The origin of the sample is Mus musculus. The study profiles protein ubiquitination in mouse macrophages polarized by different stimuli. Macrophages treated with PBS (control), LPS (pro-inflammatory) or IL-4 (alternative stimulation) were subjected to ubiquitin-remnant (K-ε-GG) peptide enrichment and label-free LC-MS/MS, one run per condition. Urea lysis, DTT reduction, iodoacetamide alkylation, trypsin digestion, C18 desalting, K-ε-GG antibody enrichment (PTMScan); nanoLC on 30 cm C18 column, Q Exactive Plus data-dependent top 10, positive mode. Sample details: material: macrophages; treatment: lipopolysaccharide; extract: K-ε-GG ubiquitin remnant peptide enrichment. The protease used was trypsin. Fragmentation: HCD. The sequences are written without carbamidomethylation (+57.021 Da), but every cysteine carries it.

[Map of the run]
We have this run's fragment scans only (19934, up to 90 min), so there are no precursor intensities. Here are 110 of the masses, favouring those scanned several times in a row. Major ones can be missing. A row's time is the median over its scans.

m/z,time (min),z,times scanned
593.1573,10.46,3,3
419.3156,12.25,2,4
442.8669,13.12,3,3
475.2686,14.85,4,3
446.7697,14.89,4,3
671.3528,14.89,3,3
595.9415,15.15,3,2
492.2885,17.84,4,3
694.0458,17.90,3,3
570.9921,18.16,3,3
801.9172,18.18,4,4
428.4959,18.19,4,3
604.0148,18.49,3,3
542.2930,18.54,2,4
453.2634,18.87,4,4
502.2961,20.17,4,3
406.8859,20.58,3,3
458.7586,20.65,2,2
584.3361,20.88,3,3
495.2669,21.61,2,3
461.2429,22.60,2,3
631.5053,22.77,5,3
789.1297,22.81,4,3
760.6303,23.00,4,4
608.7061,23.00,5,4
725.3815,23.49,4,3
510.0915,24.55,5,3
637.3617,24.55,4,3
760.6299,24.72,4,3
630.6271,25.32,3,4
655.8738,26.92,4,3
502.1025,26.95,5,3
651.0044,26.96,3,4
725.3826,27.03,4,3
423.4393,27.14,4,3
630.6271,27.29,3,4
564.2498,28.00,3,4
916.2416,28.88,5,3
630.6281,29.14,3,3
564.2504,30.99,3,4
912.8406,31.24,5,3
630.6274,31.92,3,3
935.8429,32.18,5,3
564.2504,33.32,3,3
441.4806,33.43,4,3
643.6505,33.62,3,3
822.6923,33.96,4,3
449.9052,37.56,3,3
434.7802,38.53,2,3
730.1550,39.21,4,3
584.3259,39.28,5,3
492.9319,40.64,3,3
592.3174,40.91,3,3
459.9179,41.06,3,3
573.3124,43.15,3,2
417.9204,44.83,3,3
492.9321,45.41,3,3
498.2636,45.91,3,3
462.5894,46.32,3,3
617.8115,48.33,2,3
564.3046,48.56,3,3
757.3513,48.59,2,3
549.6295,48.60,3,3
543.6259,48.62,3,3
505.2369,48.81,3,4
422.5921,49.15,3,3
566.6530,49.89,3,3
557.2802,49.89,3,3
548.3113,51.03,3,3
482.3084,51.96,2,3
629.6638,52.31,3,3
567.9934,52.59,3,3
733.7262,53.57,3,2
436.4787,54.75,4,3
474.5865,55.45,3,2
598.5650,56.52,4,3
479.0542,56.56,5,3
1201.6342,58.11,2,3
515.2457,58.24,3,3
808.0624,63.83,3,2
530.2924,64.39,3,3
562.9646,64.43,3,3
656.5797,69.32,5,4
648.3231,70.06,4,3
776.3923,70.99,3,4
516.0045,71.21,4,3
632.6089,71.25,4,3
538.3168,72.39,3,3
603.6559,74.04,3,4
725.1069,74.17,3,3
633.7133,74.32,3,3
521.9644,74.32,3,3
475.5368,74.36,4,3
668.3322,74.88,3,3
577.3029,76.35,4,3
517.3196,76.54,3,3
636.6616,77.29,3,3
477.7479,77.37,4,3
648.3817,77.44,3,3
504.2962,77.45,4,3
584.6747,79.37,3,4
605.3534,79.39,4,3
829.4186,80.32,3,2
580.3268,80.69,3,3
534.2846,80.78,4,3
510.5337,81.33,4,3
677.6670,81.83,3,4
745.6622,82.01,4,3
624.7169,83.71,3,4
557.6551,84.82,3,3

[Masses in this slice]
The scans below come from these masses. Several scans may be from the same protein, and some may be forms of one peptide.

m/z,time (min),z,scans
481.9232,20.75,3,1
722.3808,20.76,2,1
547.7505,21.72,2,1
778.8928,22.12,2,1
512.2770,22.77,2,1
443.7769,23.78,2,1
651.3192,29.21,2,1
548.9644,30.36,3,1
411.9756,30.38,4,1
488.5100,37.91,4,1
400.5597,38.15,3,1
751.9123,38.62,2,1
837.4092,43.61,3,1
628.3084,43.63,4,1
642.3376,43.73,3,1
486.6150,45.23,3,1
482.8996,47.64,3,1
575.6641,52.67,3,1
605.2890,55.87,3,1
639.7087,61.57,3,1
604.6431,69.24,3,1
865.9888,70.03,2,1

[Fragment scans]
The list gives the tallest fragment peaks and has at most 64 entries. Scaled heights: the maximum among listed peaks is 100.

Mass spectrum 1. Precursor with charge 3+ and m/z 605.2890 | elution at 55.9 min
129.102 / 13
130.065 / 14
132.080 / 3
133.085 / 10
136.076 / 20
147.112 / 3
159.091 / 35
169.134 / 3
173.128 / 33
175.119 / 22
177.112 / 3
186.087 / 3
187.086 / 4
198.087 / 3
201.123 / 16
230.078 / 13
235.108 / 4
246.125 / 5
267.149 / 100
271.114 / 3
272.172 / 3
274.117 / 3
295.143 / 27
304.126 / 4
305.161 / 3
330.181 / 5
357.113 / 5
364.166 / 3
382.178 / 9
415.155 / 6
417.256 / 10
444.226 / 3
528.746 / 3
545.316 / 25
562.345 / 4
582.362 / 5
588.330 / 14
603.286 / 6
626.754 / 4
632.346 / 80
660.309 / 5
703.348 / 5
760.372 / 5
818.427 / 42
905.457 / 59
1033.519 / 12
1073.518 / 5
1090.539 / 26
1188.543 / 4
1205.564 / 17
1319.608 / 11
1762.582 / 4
Peak labels: imm. W 159.091, internal SL-CO 173.128, y1+ 175.119, internal GQ 186.087, internal SL 201.123, internal ND 230.078, internal FS 235.108, internal SW-CO 246.125, a2+ 267.149, internal SW 274.117, b2+ 295.143, b3-H2O+ 364.166, b3+ 382.178, internal NDGQ 415.155, y2+ 417.256, y6-H2O++ 444.226, y3+ 545.316, y9++ 603.286, y4+ 632.346, y10++ 660.309, y12++ 760.372, y5+ 818.427, y6+ 905.457, y7+ 1033.519, y8-NH3+ 1073.518, y8+ 1090.539, y9-NH3+ 1188.543, y9+ 1205.564, y10+ 1319.608
Call: FFSLNDGQSWSQK[GG]R
Estimated confidence: 99%
Source protein: Nuclear receptor coactivator 3 (Ncoa3, O09000)

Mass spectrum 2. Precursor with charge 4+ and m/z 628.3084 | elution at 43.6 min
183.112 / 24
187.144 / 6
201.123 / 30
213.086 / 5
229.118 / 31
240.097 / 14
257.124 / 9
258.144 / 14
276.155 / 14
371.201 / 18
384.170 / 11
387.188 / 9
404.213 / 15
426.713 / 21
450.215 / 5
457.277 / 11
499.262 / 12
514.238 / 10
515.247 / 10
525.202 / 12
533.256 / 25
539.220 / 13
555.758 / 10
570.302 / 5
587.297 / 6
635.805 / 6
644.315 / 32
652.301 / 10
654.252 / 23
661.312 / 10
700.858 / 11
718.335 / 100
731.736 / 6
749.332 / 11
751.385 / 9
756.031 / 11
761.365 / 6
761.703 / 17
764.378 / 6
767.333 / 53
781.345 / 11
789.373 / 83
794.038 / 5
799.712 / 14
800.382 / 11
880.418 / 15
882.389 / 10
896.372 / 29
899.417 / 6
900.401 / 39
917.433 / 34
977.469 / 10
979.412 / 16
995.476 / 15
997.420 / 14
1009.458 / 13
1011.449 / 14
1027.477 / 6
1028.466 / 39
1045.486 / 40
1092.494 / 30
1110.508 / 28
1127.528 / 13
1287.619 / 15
Peak labels: a2+ 201.123, b2+ 229.118, internal QQ 257.124, a3+ 258.144, y2+ 276.155, internal K[GG]Q 371.201, b7++ 384.170, y3-NH3+ 387.188, y3+ 404.213, y8-H2O++ 450.215, internal TLK[GG] 457.277, internal K[GG]QQ 499.262, y9-H2O++ 514.238, y4-H2O+ 515.247, y4+ 533.256, b10++ 555.758, internal K[GG]QQA 570.302, y10-NH3++ 635.805, y10++ 644.315, y5+ 661.312, y11++ 700.858, y6+ 718.335, y12++ 751.385, y19+++ 761.365, b7+ 767.333, y7+ 789.373, y20+++ 799.712, b8+ 880.418, y8-H2O+ 899.417, y8-NH3+ 900.401, y8+ 917.433, b9+ 1009.458, y9-H2O+ 1027.477, y9-NH3+ 1028.466, y9+ 1045.486, b10-H2O+ 1092.494, b10+ 1110.508, y10+ 1287.619
Call: LDGSHQELETLK[GG]QQAGQEQEK
Estimated confidence: 99%
Source protein: Outer kinetochore KNL1 complex subunit ZWINT (Zwint, Q9CQU5)

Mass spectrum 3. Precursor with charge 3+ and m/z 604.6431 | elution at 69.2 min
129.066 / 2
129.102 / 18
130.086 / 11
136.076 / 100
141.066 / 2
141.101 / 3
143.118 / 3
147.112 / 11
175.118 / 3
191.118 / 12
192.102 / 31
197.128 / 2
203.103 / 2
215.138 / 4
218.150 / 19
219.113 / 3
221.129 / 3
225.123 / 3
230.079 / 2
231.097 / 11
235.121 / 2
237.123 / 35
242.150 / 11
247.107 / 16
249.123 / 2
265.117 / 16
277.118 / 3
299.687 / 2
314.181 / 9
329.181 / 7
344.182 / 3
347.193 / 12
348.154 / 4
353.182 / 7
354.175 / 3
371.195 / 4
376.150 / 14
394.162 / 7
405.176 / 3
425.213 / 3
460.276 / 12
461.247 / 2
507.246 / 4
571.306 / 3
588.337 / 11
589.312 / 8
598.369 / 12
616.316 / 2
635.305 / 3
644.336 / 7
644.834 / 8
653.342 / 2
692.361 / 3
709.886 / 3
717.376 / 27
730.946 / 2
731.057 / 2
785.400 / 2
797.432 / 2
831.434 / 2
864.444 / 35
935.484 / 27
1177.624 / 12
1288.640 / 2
Peak labels: y1-H2O+ 129.102, y1-NH3+ 130.086, imm. Y 136.076, y1+ 147.112, internal AF-CO 191.118, internal TE-CO 203.103, y2+ 218.150, internal AF 219.113, internal TE 231.097, a2+ 237.123, internal LQ 242.150, b2-H2O+ 247.107, internal FE-CO 249.123, b2+ 265.117, internal FE 277.118, internal K[GG]A 314.181, y3-H2O+ 329.181, internal TEL 344.182, y3+ 347.193, internal AFE 348.154, internal ELQ-H2O 353.182, internal ELQ 371.195, b3-H2O+ 376.150, b3+ 394.162, internal FEQ 405.176, y4+ 460.276, internal K[GG]AF 461.247, b4+ 507.246, y5-NH3+ 571.306, y5+ 588.337, y9++ 589.312, b5+ 635.305, y10-H2O++ 644.336, y10-NH3++ 644.834, y10++ 653.342, y11++ 709.886, y6+ 717.376, y7+ 864.444, y8+ 935.484, y9+ 1177.624, y10-NH3+ 1288.640
Call: YTELQK[GG]AFEQLEAK
Estimated confidence: 99%
Source protein: Outer kinetochore KNL1 complex subunit ZWINT (Zwint, Q9CQU5)

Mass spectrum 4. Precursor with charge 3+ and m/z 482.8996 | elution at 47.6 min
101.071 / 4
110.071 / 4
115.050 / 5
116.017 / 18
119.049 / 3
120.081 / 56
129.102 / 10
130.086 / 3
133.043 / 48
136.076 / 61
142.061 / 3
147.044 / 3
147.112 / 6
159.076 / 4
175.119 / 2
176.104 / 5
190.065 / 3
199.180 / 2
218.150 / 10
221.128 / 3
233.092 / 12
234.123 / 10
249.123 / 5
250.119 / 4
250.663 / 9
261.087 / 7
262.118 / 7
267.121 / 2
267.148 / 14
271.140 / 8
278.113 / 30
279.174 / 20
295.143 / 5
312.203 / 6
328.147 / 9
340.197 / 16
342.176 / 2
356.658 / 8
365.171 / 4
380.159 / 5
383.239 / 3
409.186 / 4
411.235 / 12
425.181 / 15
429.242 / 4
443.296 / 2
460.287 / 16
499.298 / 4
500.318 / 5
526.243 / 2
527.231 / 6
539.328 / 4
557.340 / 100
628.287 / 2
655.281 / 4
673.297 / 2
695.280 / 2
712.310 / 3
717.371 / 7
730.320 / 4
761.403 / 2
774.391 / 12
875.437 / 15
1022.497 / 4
Peak labels: imm. F 120.081, y1-H2O+ 129.102, y1-NH3+ 130.086, imm. C(cam) 133.043, imm. Y 136.076, y1+ 147.112, internal TG 159.076, y2+ 218.150, internal FT-CO 221.128, internal NF-CO 234.123, internal FT 249.123, a2+ 250.119, b2-NH3+ 261.087, internal NF 262.118, internal FF-CO 267.148, b2+ 278.113, y4++ 279.174, internal FF 295.143, internal PK[GG]-CO 312.203, internal PK[GG] 340.197, internal NFF 409.186, internal PK[GG]A 411.235, b3+ 425.181, y3+ 460.287, y4-H2O+ 539.328, y4+ 557.340, b5-H2O+ 655.281, b5+ 673.297, b6-H2O+ 712.310, y5+ 717.371, b6+ 730.320, y6+ 774.391, y7+ 875.437, y8+ 1022.497
Call: YNFFTGCPK[GG]AK
Estimated confidence: 99%
Source protein: T-complex protein 1 subunit eta (Cct7, P80313)

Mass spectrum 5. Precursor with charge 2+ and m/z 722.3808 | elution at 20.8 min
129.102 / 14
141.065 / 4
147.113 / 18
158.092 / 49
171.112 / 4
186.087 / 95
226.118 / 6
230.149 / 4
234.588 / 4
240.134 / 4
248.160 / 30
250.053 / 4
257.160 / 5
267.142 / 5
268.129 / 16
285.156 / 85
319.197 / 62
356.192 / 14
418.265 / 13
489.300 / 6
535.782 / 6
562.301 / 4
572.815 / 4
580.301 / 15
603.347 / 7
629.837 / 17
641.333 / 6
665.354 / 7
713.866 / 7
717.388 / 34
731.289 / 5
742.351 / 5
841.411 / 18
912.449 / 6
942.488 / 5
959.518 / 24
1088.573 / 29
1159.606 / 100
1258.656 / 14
Peak labels: y1-H2O+ 129.102, y1+ 147.113, a2+ 158.092, internal AV 171.112, b2+ 186.087, y2-H2O+ 230.149, y2+ 248.160, a3+ 257.160, b3-H2O+ 267.142, b3-NH3+ 268.129, b3+ 285.156, y3+ 319.197, b4+ 356.192, y4+ 418.265, y5+ 489.300, y9-H2O++ 535.782, y10++ 580.301, y6+ 603.347, y11++ 629.837, y12++ 665.354, precursor-NH3++ 713.866, y7+ 717.388, b7+ 841.411, y8-NH3+ 942.488, y8+ 959.518, y9+ 1088.573, y10+ 1159.606, y11+ 1258.656
Call: NAVAEK[GG]NNAVATK
Estimated confidence: 99%
Source protein: Outer kinetochore KNL1 complex subunit ZWINT (Zwint, Q9CQU5)

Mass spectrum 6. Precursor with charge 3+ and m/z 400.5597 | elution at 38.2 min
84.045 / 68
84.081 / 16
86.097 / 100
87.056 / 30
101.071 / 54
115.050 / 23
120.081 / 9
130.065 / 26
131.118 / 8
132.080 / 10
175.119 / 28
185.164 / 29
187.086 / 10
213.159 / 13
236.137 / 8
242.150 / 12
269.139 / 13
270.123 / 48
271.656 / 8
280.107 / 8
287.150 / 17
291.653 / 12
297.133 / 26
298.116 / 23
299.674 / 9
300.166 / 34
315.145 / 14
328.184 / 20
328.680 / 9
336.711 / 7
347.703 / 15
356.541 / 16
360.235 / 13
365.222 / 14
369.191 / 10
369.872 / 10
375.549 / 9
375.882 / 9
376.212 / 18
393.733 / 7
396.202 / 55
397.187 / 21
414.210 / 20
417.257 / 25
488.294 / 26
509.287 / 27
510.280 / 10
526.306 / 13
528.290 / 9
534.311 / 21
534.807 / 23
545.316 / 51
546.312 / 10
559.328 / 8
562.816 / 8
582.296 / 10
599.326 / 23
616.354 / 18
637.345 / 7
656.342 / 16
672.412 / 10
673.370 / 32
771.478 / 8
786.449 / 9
Peak labels: imm. Q-NH3 84.045, imm. L/I 86.097, a1+ 101.071, y1+ 175.119, internal VL-CO 185.164, internal VL 213.159, internal LQ 242.150, a2+ 287.150, b2-H2O+ 297.133, b2-NH3+ 298.116, b2+ 315.145, y4-NH3++ 328.680, y5++ 393.733, b3-H2O+ 396.202, b3-NH3+ 397.187, b3+ 414.210, y2+ 417.257, b4-H2O+ 509.287, y3-NH3+ 528.290, y3+ 545.316, b5-H2O+ 637.345, y4-NH3+ 656.342, y4+ 673.370, y5+ 786.449
Call: QWVLQQK[GG]R
Estimated confidence: 99%
Source protein: Outer kinetochore KNL1 complex subunit ZWINT (Zwint, Q9CQU5)

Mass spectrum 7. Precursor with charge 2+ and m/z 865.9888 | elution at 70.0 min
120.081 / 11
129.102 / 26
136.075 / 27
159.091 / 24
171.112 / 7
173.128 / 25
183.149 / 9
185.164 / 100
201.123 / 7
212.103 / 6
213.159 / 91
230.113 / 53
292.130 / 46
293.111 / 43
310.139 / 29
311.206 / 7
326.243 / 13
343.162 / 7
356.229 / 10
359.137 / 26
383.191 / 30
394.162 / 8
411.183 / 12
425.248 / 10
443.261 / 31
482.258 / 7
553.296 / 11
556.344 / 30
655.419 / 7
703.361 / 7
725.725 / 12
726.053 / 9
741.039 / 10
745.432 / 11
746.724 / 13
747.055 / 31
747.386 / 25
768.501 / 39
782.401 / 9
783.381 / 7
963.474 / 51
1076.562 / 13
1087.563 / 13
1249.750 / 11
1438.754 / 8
Peak labels: imm. Y 136.075, internal IG 171.112, internal LS-CO 173.128, a2+ 185.164, internal LS 201.123, internal TQ-H2O 212.103, b2+ 213.159, internal TQ 230.113, y2-H2O+ 292.130, y2-NH3+ 293.111, y2+ 310.139, b3+ 326.243, internal GDVA 343.162, internal K[GG]L 356.229, internal PIGD 383.191, y3-NH3+ 394.162, y3+ 411.183, internal LSK[GG]-H2O 425.248, internal LSK[GG] 443.261, internal PIGDV 482.258, internal PIGDVA 553.296, internal ILSK[GG] 556.344, b5+ 655.419, y12++ 703.361, b6+ 768.501, y9+ 963.474, y10+ 1076.562, b11+ 1249.750
Call: VILSK[GG]LPIGDVATQY
Estimated confidence: 99%
Source protein: T-complex protein 1 subunit eta (Cct7, P80313)

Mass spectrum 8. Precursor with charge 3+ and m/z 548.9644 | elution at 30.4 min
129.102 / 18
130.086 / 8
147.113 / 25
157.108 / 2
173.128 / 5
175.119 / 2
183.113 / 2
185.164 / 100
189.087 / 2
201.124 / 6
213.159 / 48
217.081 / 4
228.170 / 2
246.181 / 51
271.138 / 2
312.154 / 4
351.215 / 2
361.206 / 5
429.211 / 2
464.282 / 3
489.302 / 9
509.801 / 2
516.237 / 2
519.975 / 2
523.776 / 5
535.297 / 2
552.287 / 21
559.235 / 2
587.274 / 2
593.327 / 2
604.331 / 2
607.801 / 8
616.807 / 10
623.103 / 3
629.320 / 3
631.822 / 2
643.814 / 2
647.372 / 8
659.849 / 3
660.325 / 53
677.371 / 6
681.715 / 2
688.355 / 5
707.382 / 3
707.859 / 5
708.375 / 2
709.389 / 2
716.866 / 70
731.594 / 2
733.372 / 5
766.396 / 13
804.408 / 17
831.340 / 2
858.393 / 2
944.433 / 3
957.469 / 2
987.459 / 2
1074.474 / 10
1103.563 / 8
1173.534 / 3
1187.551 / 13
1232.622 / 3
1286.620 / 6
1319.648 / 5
Peak labels: y1-H2O+ 129.102, y1-NH3+ 130.086, y1+ 147.113, internal IS-CO 173.128, internal IS-H2O 183.113, a2+ 185.164, internal SE-CO 189.087, internal IS 201.124, b2+ 213.159, internal SE 217.081, y2-H2O+ 228.170, y2+ 246.181, y3+ 361.206, internal EGK[GG] 429.211, y4+ 489.302, internal SEGK[GG] 516.237, y8++ 523.776, y9++ 552.287, y5+ 604.331, y10-H2O++ 607.801, y10++ 616.807, y11++ 660.325, y12-H2O++ 707.859, y12++ 716.866, y6+ 733.372, y13++ 766.396, y7+ 804.408, y9+ 1103.563, y11+ 1319.648
Call: LVISEGK[GG]AEDKDVK
Estimated confidence: 99%
Source protein: Outer kinetochore KNL1 complex subunit ZWINT (Zwint, Q9CQU5)

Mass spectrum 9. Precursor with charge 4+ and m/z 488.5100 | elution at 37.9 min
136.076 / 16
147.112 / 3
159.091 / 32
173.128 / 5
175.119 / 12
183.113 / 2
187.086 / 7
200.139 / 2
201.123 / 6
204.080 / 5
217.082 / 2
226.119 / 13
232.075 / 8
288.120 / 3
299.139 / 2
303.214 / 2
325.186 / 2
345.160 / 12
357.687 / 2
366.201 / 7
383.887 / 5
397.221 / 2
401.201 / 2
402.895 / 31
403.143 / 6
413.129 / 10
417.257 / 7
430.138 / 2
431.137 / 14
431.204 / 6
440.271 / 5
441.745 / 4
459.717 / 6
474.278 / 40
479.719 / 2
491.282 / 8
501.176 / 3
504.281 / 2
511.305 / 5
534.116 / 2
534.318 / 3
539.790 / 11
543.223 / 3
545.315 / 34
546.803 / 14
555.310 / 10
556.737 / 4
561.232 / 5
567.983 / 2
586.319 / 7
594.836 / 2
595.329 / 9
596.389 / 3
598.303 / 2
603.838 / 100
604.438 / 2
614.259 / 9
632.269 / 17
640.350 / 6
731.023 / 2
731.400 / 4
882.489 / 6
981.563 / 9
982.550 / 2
Peak labels: y1+ 147.112, internal LS-CO 173.128, internal LS-H2O 183.113, internal LS 201.123, a2+ 204.080, internal SE 217.082, internal PQ 226.119, b2+ 232.075, internal SEA 288.120, y2+ 303.214, internal PQV 325.186, b3+ 345.160, internal ALSE 401.201, y9+++ 402.895, y3+ 440.271, y6++ 441.745, y7++ 491.282, y4+ 511.305, b5-H2O+ 543.223, y8-NH3++ 546.803, y8++ 555.310, b5+ 561.232, y9-H2O++ 594.836, y9-NH3++ 595.329, y9++ 603.838, b6-H2O+ 614.259, b6+ 632.269, y5+ 640.350, y6+ 882.489, y7+ 981.563
Call: CALSEALPQVK[GG]EAHRK
Estimated confidence: 99%
Source protein: Outer kinetochore KNL1 complex subunit ZWINT (Zwint, Q9CQU5)

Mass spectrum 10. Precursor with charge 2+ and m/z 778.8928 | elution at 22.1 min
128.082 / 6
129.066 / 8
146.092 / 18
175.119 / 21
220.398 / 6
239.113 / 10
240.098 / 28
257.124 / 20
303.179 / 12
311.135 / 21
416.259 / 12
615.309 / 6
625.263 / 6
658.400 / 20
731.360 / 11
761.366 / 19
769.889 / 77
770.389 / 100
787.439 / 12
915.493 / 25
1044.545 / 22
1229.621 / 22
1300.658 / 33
Peak labels: internal AG 129.066, y1+ 175.119, b2-H2O+ 239.113, b2-NH3+ 240.098, b2+ 257.124, y2+ 303.179, b3-NH3+ 311.135, y3+ 416.259, y9++ 615.309, b6-NH3+ 625.263, y4+ 658.400, precursor-H2O++ 769.889, precursor-NH3++ 770.389, y5+ 787.439, y6+ 915.493, y7+ 1044.545, y9+ 1229.621, y10+ 1300.658
Call: QQAGQEQEK[GG]LQR
Estimated confidence: 99%
Source protein: Outer kinetochore KNL1 complex subunit ZWINT (Zwint, Q9CQU5)

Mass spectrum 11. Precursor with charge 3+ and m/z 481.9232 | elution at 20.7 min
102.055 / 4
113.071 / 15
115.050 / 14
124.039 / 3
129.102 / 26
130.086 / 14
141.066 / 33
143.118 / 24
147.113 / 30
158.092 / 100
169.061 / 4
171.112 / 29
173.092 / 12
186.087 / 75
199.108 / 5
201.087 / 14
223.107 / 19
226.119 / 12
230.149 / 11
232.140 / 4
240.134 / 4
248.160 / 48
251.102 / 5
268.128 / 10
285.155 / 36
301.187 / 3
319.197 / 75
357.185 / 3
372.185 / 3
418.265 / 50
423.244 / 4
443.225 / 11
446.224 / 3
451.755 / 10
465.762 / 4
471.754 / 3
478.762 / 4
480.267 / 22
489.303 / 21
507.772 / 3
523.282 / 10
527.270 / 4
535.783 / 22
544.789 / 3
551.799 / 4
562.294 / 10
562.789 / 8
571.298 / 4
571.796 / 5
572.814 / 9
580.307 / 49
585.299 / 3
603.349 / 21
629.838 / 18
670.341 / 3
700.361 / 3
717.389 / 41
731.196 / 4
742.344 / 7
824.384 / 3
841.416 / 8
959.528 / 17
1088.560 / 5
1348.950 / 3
Same neutral mass as scan 5, in a different charge state and at about the same time. The peaks in common include that scan's y4+, y5+, y6+, y7+, y8+, y9+, y10++ and y11++.
Peak labels: imm. E 102.055, y1-H2O+ 129.102, y1-NH3+ 130.086, internal AV-CO 143.118, y1+ 147.113, a2+ 158.092, b2-NH3+ 169.061, internal AV 171.112, internal AT 173.092, b2+ 186.087, internal AE 201.087, y2-H2O+ 230.149, y2+ 248.160, b3-NH3+ 268.128, b3+ 285.155, y3-H2O+ 301.187, y3+ 319.197, internal K[GG]N 357.185, internal EK[GG] 372.185, y4+ 418.265, internal AEK[GG] 443.225, y8-NH3++ 471.754, y8++ 480.267, y5+ 489.303, y9-H2O++ 535.783, y9++ 544.789, y10-H2O++ 571.298, y10-NH3++ 571.796, y10++ 580.307, y6+ 603.349, y11++ 629.838, y7-NH3+ 700.361, y7+ 717.389, b7-NH3+ 824.384, b7+ 841.416, y8+ 959.528, y9+ 1088.560
Call: NAVAEK[GG]NNAVATK
Estimated confidence: 99%
Source protein: Outer kinetochore KNL1 complex subunit ZWINT (Zwint, Q9CQU5)

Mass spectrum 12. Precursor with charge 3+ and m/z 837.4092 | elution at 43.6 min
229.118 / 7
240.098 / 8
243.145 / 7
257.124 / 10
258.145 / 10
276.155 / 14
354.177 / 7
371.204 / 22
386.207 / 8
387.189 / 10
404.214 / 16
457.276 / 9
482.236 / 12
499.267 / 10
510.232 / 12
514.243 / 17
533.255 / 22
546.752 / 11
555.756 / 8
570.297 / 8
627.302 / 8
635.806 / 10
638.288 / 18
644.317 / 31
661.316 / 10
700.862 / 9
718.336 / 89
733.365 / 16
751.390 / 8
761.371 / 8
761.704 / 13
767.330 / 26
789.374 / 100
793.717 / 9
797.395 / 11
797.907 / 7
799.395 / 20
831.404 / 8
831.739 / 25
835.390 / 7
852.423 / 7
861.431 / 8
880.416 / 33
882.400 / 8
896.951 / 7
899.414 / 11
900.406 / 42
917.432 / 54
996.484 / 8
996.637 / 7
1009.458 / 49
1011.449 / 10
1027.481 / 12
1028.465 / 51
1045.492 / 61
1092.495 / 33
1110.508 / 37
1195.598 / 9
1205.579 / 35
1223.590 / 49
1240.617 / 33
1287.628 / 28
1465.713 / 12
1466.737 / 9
Same neutral mass as scan 2, at another charge and at about the same time. Shared peaks include that scan's y7+, y8+, y9+, y10+, y10++, y11++, y12++ and y19+++.
Peak labels: b2+ 229.118, internal QQ 257.124, a3+ 258.145, y2+ 276.155, internal K[GG]Q 371.204, y3-H2O+ 386.207, y3-NH3+ 387.189, y3+ 404.214, internal TLK[GG] 457.276, a5+ 482.236, b5+ 510.232, y9-H2O++ 514.243, y4+ 533.255, b10-H2O++ 546.752, b10++ 555.756, internal K[GG]QQA 570.297, y10-NH3++ 635.806, b6+ 638.288, y10++ 644.317, y5+ 661.316, y11++ 700.862, y6+ 718.336, b12++ 733.365, y12++ 751.390, y19+++ 761.371, y19+++ isotope 761.704, b7+ 767.330, y7+ 789.374, b13++ 797.395, precursor-H2O+++ 831.404, precursor-NH3+++ 831.739, b14-H2O++ 852.423, b14++ 861.431, b8+ 880.416, b15++ 896.951, y8-H2O+ 899.414, y8-NH3+ 900.406, y8+ 917.432, b9+ 1009.458, y9-H2O+ 1027.481, y9-NH3+ 1028.465, y9+ 1045.492, b10-H2O+ 1092.495, b10+ 1110.508, a11+ 1195.598, b11-H2O+ 1205.579, b11+ 1223.590, y10+ 1287.628
Call: LDGSHQELETLK[GG]QQAGQEQEK
Estimated confidence: 99%
Source protein: Outer kinetochore KNL1 complex subunit ZWINT (Zwint, Q9CQU5)

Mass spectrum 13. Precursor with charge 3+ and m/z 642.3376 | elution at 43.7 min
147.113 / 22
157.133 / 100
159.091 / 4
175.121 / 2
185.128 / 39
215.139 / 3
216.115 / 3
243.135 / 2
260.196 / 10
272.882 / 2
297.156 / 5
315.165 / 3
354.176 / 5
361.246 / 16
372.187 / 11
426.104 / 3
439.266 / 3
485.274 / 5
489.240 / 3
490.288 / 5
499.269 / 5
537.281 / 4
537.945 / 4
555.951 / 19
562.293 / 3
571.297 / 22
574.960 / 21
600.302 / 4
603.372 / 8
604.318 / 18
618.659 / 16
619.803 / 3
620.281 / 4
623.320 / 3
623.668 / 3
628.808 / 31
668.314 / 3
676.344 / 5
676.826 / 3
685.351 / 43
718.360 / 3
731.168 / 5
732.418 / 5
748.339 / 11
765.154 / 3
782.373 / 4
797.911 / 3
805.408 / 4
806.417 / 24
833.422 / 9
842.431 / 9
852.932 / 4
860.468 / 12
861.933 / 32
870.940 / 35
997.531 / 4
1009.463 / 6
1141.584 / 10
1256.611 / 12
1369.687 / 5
Peak labels: y1+ 147.113, a2+ 157.133, b2+ 185.128, internal TL 215.139, internal LE 243.135, y2+ 260.196, internal EK[GG]-H2O 354.176, y3+ 361.246, internal EK[GG] 372.187, internal LEK[GG] 485.274, y4+ 490.288, y8++ 499.269, y13+++ 537.945, y10-H2O++ 562.293, y10++ 571.297, internal EK[GG]LD 600.302, y5+ 603.372, y15+++ 618.659, y11-H2O++ 619.803, y11++ 628.808, y12-H2O++ 676.344, y12++ 685.351, b12++ 718.360, y6+ 732.418, y13-NH3++ 797.911, y13++ 806.417, y7+ 860.468, y14-H2O++ 861.933, y14++ 870.940, y8+ 997.531, y10+ 1141.584, y11+ 1256.611, y12+ 1369.687
Call: ALEK[GG]LDGSHQELETLK
Estimated confidence: 99%
Source protein: Outer kinetochore KNL1 complex subunit ZWINT (Zwint, Q9CQU5)

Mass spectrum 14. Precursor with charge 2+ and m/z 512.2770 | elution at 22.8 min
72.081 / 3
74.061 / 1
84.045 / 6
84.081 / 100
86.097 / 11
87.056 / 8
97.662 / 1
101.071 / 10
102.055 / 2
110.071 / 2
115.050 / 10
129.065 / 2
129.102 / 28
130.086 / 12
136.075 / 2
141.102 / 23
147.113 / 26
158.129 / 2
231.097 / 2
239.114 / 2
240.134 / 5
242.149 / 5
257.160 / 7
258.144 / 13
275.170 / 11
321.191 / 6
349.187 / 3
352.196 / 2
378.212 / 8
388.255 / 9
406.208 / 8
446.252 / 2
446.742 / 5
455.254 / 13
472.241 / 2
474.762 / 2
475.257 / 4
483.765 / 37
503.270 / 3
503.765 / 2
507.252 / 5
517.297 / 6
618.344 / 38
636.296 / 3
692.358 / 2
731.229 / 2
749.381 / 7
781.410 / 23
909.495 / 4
Peak labels: imm. T 74.061, imm. E-H2O 84.045, imm. K-NH3 84.081, imm. L/I 86.097, imm. Q 101.071, imm. E 102.055, y1-H2O+ 129.102, y1-NH3+ 130.086, imm. Y 136.075, y1+ 147.113, y2-H2O+ 257.160, y2-NH3+ 258.144, y2+ 275.170, a2+ 378.212, y3+ 388.255, b2+ 406.208, internal TELQ 472.241, precursor-H2O++ 503.270, precursor-NH3++ 503.765, b3+ 507.252, y4+ 517.297, y5+ 618.344, b4+ 636.296, b5+ 749.381, y6+ 781.410
Call: K[GG]YTELQK
Estimated confidence: 99%
Source protein: Outer kinetochore KNL1 complex subunit ZWINT (Zwint, Q9CQU5)

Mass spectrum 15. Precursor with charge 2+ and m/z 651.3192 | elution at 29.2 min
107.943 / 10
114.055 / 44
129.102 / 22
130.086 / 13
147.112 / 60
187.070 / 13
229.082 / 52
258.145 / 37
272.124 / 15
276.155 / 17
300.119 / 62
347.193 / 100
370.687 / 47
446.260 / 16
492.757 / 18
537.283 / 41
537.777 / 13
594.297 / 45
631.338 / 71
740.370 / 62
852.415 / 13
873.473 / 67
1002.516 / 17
Peak labels: b1+ 114.055, y1-H2O+ 129.102, y1-NH3+ 130.086, y1+ 147.112, internal DA 187.070, b2+ 229.082, y2-H2O+ 258.145, a3+ 272.124, y2+ 276.155, b3+ 300.119, y3+ 347.193, y4+ 446.260, y8-H2O++ 492.757, y9++ 537.283, y6+ 631.338, y7+ 873.473, y8+ 1002.516
Call: [Acetyl]-ADAEK[GG]NAVAEK
Estimated confidence: 99%
Source protein: Outer kinetochore KNL1 complex subunit ZWINT (Zwint, Q9CQU5)

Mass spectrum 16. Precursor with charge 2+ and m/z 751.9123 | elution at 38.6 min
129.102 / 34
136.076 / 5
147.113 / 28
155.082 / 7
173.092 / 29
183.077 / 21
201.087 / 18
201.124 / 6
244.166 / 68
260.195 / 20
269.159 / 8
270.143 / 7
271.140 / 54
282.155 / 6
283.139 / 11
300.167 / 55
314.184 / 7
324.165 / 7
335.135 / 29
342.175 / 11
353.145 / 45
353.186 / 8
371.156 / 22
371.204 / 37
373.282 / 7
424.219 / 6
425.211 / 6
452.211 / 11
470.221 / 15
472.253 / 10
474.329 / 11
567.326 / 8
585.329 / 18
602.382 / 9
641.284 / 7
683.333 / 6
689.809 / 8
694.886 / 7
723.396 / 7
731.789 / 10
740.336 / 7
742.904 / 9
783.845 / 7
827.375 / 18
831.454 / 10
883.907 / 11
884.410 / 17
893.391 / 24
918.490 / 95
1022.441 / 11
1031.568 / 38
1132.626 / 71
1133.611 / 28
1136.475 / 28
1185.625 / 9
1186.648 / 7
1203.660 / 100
Peak labels: y1-H2O+ 129.102, y1+ 147.113, internal AT-H2O 155.082, internal AT 173.092, internal IS 201.124, y2+ 260.195, b2-H2O+ 282.155, b2-NH3+ 283.139, b2+ 300.167, internal K[GG]A 314.184, b3+ 371.204, y3+ 373.282, b4+ 472.253, y4+ 474.329, b5-H2O+ 567.326, b5+ 585.329, y6+ 602.382, y13++ 723.396, precursor-H2O++ 742.904, y8+ 831.454, b8-NH3+ 884.410, y9+ 918.490, y10+ 1031.568, y11+ 1132.626, y12-H2O+ 1185.625, y12-NH3+ 1186.648, y12+ 1203.660
Call: GK[GG]ATISNDGATILK
Estimated confidence: 99%
Source protein: T-complex protein 1 subunit eta (Cct7, P80313)

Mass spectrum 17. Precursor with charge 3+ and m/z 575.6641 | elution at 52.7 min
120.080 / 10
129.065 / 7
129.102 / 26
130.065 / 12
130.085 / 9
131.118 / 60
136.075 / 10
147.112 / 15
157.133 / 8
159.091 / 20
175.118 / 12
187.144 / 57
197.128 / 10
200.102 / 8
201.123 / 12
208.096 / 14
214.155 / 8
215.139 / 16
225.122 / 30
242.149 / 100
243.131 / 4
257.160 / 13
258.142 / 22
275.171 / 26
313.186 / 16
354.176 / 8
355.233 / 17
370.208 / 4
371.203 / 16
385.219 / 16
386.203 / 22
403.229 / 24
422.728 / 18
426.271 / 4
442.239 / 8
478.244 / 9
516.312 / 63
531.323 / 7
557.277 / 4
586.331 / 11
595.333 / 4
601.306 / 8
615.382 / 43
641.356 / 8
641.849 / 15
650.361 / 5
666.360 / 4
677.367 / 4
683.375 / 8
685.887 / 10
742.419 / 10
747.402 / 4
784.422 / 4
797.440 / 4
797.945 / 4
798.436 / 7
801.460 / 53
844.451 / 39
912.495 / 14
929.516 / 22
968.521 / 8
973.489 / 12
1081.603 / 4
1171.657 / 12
Peak labels: y1-H2O+ 129.102, y1-NH3+ 130.085, y1+ 147.112, imm. W 159.091, internal AQ 200.102, a2+ 214.155, b2-NH3+ 225.122, b2+ 242.149, y2-H2O+ 257.160, y2-NH3+ 258.142, y2+ 275.171, internal QLA 313.186, b3+ 355.233, internal LQQ 370.208, internal QK[GG] 371.203, y3-H2O+ 385.219, y3-NH3+ 386.203, y3+ 403.229, b4+ 426.271, internal AQK[GG] 442.239, y4+ 516.312, y8++ 586.331, y5+ 615.382, y9-NH3++ 641.849, y9++ 650.361, y10-NH3++ 677.367, y11++ 742.419, y6+ 801.460, y7-NH3+ 912.495, y7+ 929.516, y8+ 1171.657
Call: LQLAQK[GG]QWVLQQK
Estimated confidence: 99%
Source protein: Outer kinetochore KNL1 complex subunit ZWINT (Zwint, Q9CQU5)

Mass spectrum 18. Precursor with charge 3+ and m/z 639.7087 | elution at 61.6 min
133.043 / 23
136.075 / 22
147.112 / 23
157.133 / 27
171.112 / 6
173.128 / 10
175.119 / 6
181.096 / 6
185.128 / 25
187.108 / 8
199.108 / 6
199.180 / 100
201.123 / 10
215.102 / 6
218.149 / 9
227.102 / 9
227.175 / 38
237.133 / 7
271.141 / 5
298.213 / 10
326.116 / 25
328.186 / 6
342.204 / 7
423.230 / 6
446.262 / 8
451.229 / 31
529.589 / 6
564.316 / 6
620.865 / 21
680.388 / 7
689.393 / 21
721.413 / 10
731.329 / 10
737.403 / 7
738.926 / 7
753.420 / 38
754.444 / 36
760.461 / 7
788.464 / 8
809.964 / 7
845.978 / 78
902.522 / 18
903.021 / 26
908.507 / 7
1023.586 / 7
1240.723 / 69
Peak labels: y1+ 147.112, internal IA-CO 157.133, internal IA 185.128, internal DV-CO 187.108, a2+ 199.180, y2-NH3+ 201.123, internal DV 215.102, y2+ 218.149, b2+ 227.175, internal VH 237.133, internal LDV 328.186, b3+ 342.204, y4+ 446.262, internal DVVH 451.229, y15+++ 564.316, y11++ 620.865, y12-H2O++ 680.388, y12++ 689.393, y13++ 738.926, y14++ 788.464, y15++ 845.978, y16++ 902.522, y16++ isotope 903.021, y11+ 1240.723
Call: LLDVVHPAAK[GG]TLVDIAK
Estimated confidence: 99%
Source protein: T-complex protein 1 subunit eta (Cct7, P80313)

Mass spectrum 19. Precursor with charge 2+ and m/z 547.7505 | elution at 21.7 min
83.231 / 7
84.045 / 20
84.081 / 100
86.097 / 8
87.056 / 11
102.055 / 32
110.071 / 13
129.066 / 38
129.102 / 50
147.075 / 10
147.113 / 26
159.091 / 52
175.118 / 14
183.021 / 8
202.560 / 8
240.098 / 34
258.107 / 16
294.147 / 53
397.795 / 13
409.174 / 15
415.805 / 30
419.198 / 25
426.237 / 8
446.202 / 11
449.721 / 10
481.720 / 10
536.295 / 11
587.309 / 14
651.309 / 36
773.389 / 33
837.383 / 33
Peak labels: imm. E-H2O 84.045, imm. K-NH3 84.081, a1+ 102.055, y1-H2O+ 129.102, y1+ 147.113, imm. W 159.091, b2-H2O+ 240.098, b2+ 258.107, y2+ 294.147, y3+ 409.174, y5++ 419.198, y4-CH4SO+ 587.309, y4+ 651.309, y5-CH4SO+ 773.389, y5+ 837.383
Call: EQWK[GG]DM[Oxidation]K
Estimated confidence: 99%
Source protein: Outer kinetochore KNL1 complex subunit ZWINT (Zwint, Q9CQU5)

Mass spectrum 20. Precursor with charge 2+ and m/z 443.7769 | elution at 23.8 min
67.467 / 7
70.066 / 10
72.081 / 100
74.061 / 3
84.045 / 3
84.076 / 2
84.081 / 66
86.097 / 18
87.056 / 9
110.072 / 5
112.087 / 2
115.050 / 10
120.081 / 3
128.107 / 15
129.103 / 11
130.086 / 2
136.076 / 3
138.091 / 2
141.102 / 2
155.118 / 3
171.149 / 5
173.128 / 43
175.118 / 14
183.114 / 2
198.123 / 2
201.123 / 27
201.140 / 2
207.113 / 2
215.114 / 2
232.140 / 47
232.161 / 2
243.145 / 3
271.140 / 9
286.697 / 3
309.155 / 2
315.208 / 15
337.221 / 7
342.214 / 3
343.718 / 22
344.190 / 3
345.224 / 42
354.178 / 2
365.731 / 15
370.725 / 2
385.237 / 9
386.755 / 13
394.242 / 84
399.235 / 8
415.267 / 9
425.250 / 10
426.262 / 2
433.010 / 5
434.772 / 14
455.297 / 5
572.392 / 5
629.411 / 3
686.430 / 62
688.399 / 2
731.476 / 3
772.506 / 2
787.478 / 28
Peak labels: imm. V 72.081, imm. T 74.061, imm. L/I 86.097, imm. R-NH3 112.087, a2+ 173.128, y1+ 175.118, b2-H2O+ 183.114, b2+ 201.123, y2-NH3+ 215.114, y2+ 232.140, internal K[GG]V 342.214, y5++ 343.718, internal TK[GG] 344.190, y3+ 345.224, y6-H2O++ 385.237, y6++ 394.242, a3+ 415.267, b3-H2O+ 425.250, precursor-H2O++ 434.772, internal K[GG]VL 455.297, y5+ 686.430, y6+ 787.478
Call: VTK[GG]VLGR
Estimated confidence: 75%
Alternatives: something unlisted (confidence 25%)
Source protein: Small ribosomal subunit protein eS28 (Rps28, P62858), if the peptide is right

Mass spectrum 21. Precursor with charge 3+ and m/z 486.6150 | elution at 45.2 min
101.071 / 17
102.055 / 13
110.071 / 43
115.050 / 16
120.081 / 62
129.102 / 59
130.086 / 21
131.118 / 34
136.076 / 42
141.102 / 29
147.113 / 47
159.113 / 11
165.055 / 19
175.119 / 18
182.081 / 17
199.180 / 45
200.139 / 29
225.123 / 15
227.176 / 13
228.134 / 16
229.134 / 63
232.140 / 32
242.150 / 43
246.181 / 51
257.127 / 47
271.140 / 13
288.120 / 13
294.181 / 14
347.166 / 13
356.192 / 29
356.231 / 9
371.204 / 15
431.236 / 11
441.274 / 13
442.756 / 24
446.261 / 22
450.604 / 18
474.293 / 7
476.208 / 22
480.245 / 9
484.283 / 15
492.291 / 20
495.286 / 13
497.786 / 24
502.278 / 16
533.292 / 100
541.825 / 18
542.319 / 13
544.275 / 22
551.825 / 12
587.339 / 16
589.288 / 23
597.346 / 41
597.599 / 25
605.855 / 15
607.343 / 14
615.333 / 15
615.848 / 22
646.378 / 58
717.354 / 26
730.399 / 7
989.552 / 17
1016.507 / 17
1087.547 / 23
Peak labels: imm. Q 101.071, imm. E 102.055, y1-H2O+ 129.102, y1-NH3+ 130.086, y1+ 147.113, b2-NH3+ 225.123, b2+ 242.150, y2+ 246.181, internal SAE 288.120, b3+ 356.192, y4+ 446.261, y8++ 495.286, b8-H2O++ 497.786, y5+ 533.292, y9++ 551.825, y6+ 646.378, y8+ 989.552
Call: LQNLTK[GG]ISAEVK
Estimated confidence: 99%
Source protein: Outer kinetochore KNL1 complex subunit ZWINT (Zwint, Q9CQU5)

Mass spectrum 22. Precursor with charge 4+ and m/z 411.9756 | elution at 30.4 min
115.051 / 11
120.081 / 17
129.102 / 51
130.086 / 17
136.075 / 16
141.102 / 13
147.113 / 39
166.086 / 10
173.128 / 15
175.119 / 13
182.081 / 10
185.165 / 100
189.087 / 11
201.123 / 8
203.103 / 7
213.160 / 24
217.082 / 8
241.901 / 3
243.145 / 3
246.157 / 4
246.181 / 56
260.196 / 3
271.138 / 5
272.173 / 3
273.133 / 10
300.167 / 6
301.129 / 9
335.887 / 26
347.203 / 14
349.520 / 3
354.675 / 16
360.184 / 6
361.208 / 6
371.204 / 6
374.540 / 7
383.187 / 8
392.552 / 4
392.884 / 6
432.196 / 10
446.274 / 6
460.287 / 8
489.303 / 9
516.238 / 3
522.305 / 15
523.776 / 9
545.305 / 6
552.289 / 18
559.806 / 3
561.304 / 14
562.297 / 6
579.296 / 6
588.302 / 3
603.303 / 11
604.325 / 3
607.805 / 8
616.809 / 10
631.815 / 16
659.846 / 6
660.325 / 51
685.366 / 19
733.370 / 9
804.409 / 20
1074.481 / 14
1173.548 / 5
Same neutral mass as scan 8, in a different charge state and at about the same time. Recurring here: scan 8's y4+, y5+, y6+, y7+, y8++, y9++, y10++ and y11++.
Peak labels: y1-H2O+ 129.102, y1-NH3+ 130.086, y1+ 147.113, internal IS-CO 173.128, a2+ 185.165, internal SE-CO 189.087, internal IS 201.123, b2+ 213.160, internal SE 217.082, y2+ 246.181, internal GK[GG]-CO 272.173, internal GK[GG] 300.167, y8+++ 349.520, y3+ 361.208, internal GK[GG]A 371.204, y4+ 489.303, internal SEGK[GG] 516.238, y8++ 523.776, y9++ 552.289, y5+ 604.325, y10-H2O++ 607.805, y10++ 616.809, y11++ 660.325, y6+ 733.370, y7+ 804.409
Call: LVISEGK[GG]AEDKDVK
Estimated confidence: 99%
Source protein: Outer kinetochore KNL1 complex subunit ZWINT (Zwint, Q9CQU5)

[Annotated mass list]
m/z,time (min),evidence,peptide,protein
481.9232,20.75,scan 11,NAVAEK[GG]NNAVATK,Zwint
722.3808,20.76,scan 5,NAVAEK[GG]NNAVATK,Zwint
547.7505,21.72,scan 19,EQWK[GG]DM[Oxidation]K,Zwint
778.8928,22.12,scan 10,QQAGQEQEK[GG]LQR,Zwint
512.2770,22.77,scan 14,K[GG]YTELQK,Zwint
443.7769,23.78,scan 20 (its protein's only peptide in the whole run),VTK[GG]VLGR (uncertain),"Rps28, if the peptide is right (rests on one peptide)"
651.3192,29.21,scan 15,[Acetyl]-ADAEK[GG]NAVAEK,Zwint
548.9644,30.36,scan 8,LVISEGK[GG]AEDKDVK,Zwint
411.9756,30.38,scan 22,LVISEGK[GG]AEDKDVK,Zwint
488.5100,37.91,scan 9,CALSEALPQVK[GG]EAHRK,Zwint
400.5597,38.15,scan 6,QWVLQQK[GG]R,Zwint
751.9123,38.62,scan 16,GK[GG]ATISNDGATILK,Cct7
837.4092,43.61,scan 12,LDGSHQELETLK[GG]QQAGQEQEK,Zwint
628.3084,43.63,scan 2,LDGSHQELETLK[GG]QQAGQEQEK,Zwint
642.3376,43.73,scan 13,ALEK[GG]LDGSHQELETLK,Zwint
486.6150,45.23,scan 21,LQNLTK[GG]ISAEVK,Zwint
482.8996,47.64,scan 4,YNFFTGCPK[GG]AK,Cct7
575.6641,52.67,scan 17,LQLAQK[GG]QWVLQQK,Zwint
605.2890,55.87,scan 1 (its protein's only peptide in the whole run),FFSLNDGQSWSQK[GG]R,Ncoa3 (rests on one peptide)
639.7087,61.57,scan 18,LLDVVHPAAK[GG]TLVDIAK,Cct7
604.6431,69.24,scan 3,YTELQK[GG]AFEQLEAK,Zwint
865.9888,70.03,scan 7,VILSK[GG]LPIGDVATQY,Cct7

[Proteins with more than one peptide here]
- Scans 2, 3, 5, 6, 8, 9, 10, 11, 12, 13, 14, 15, 17, 19, 21 and 22: 13 peptides of Outer kinetochore KNL1 complex subunit ZWINT (Zwint, Q9CQU5). These scans cover residues 2-19, 100-106, 118-147, 155-180, 186-213 and 228-241 of its 252 residues.
- Scans 4, 7, 16 and 18: 4 peptides of T-complex protein 1 subunit eta (Cct7, P80313). These scans cover residues 54-84, 288-302 and 358-368 of its 544 residues.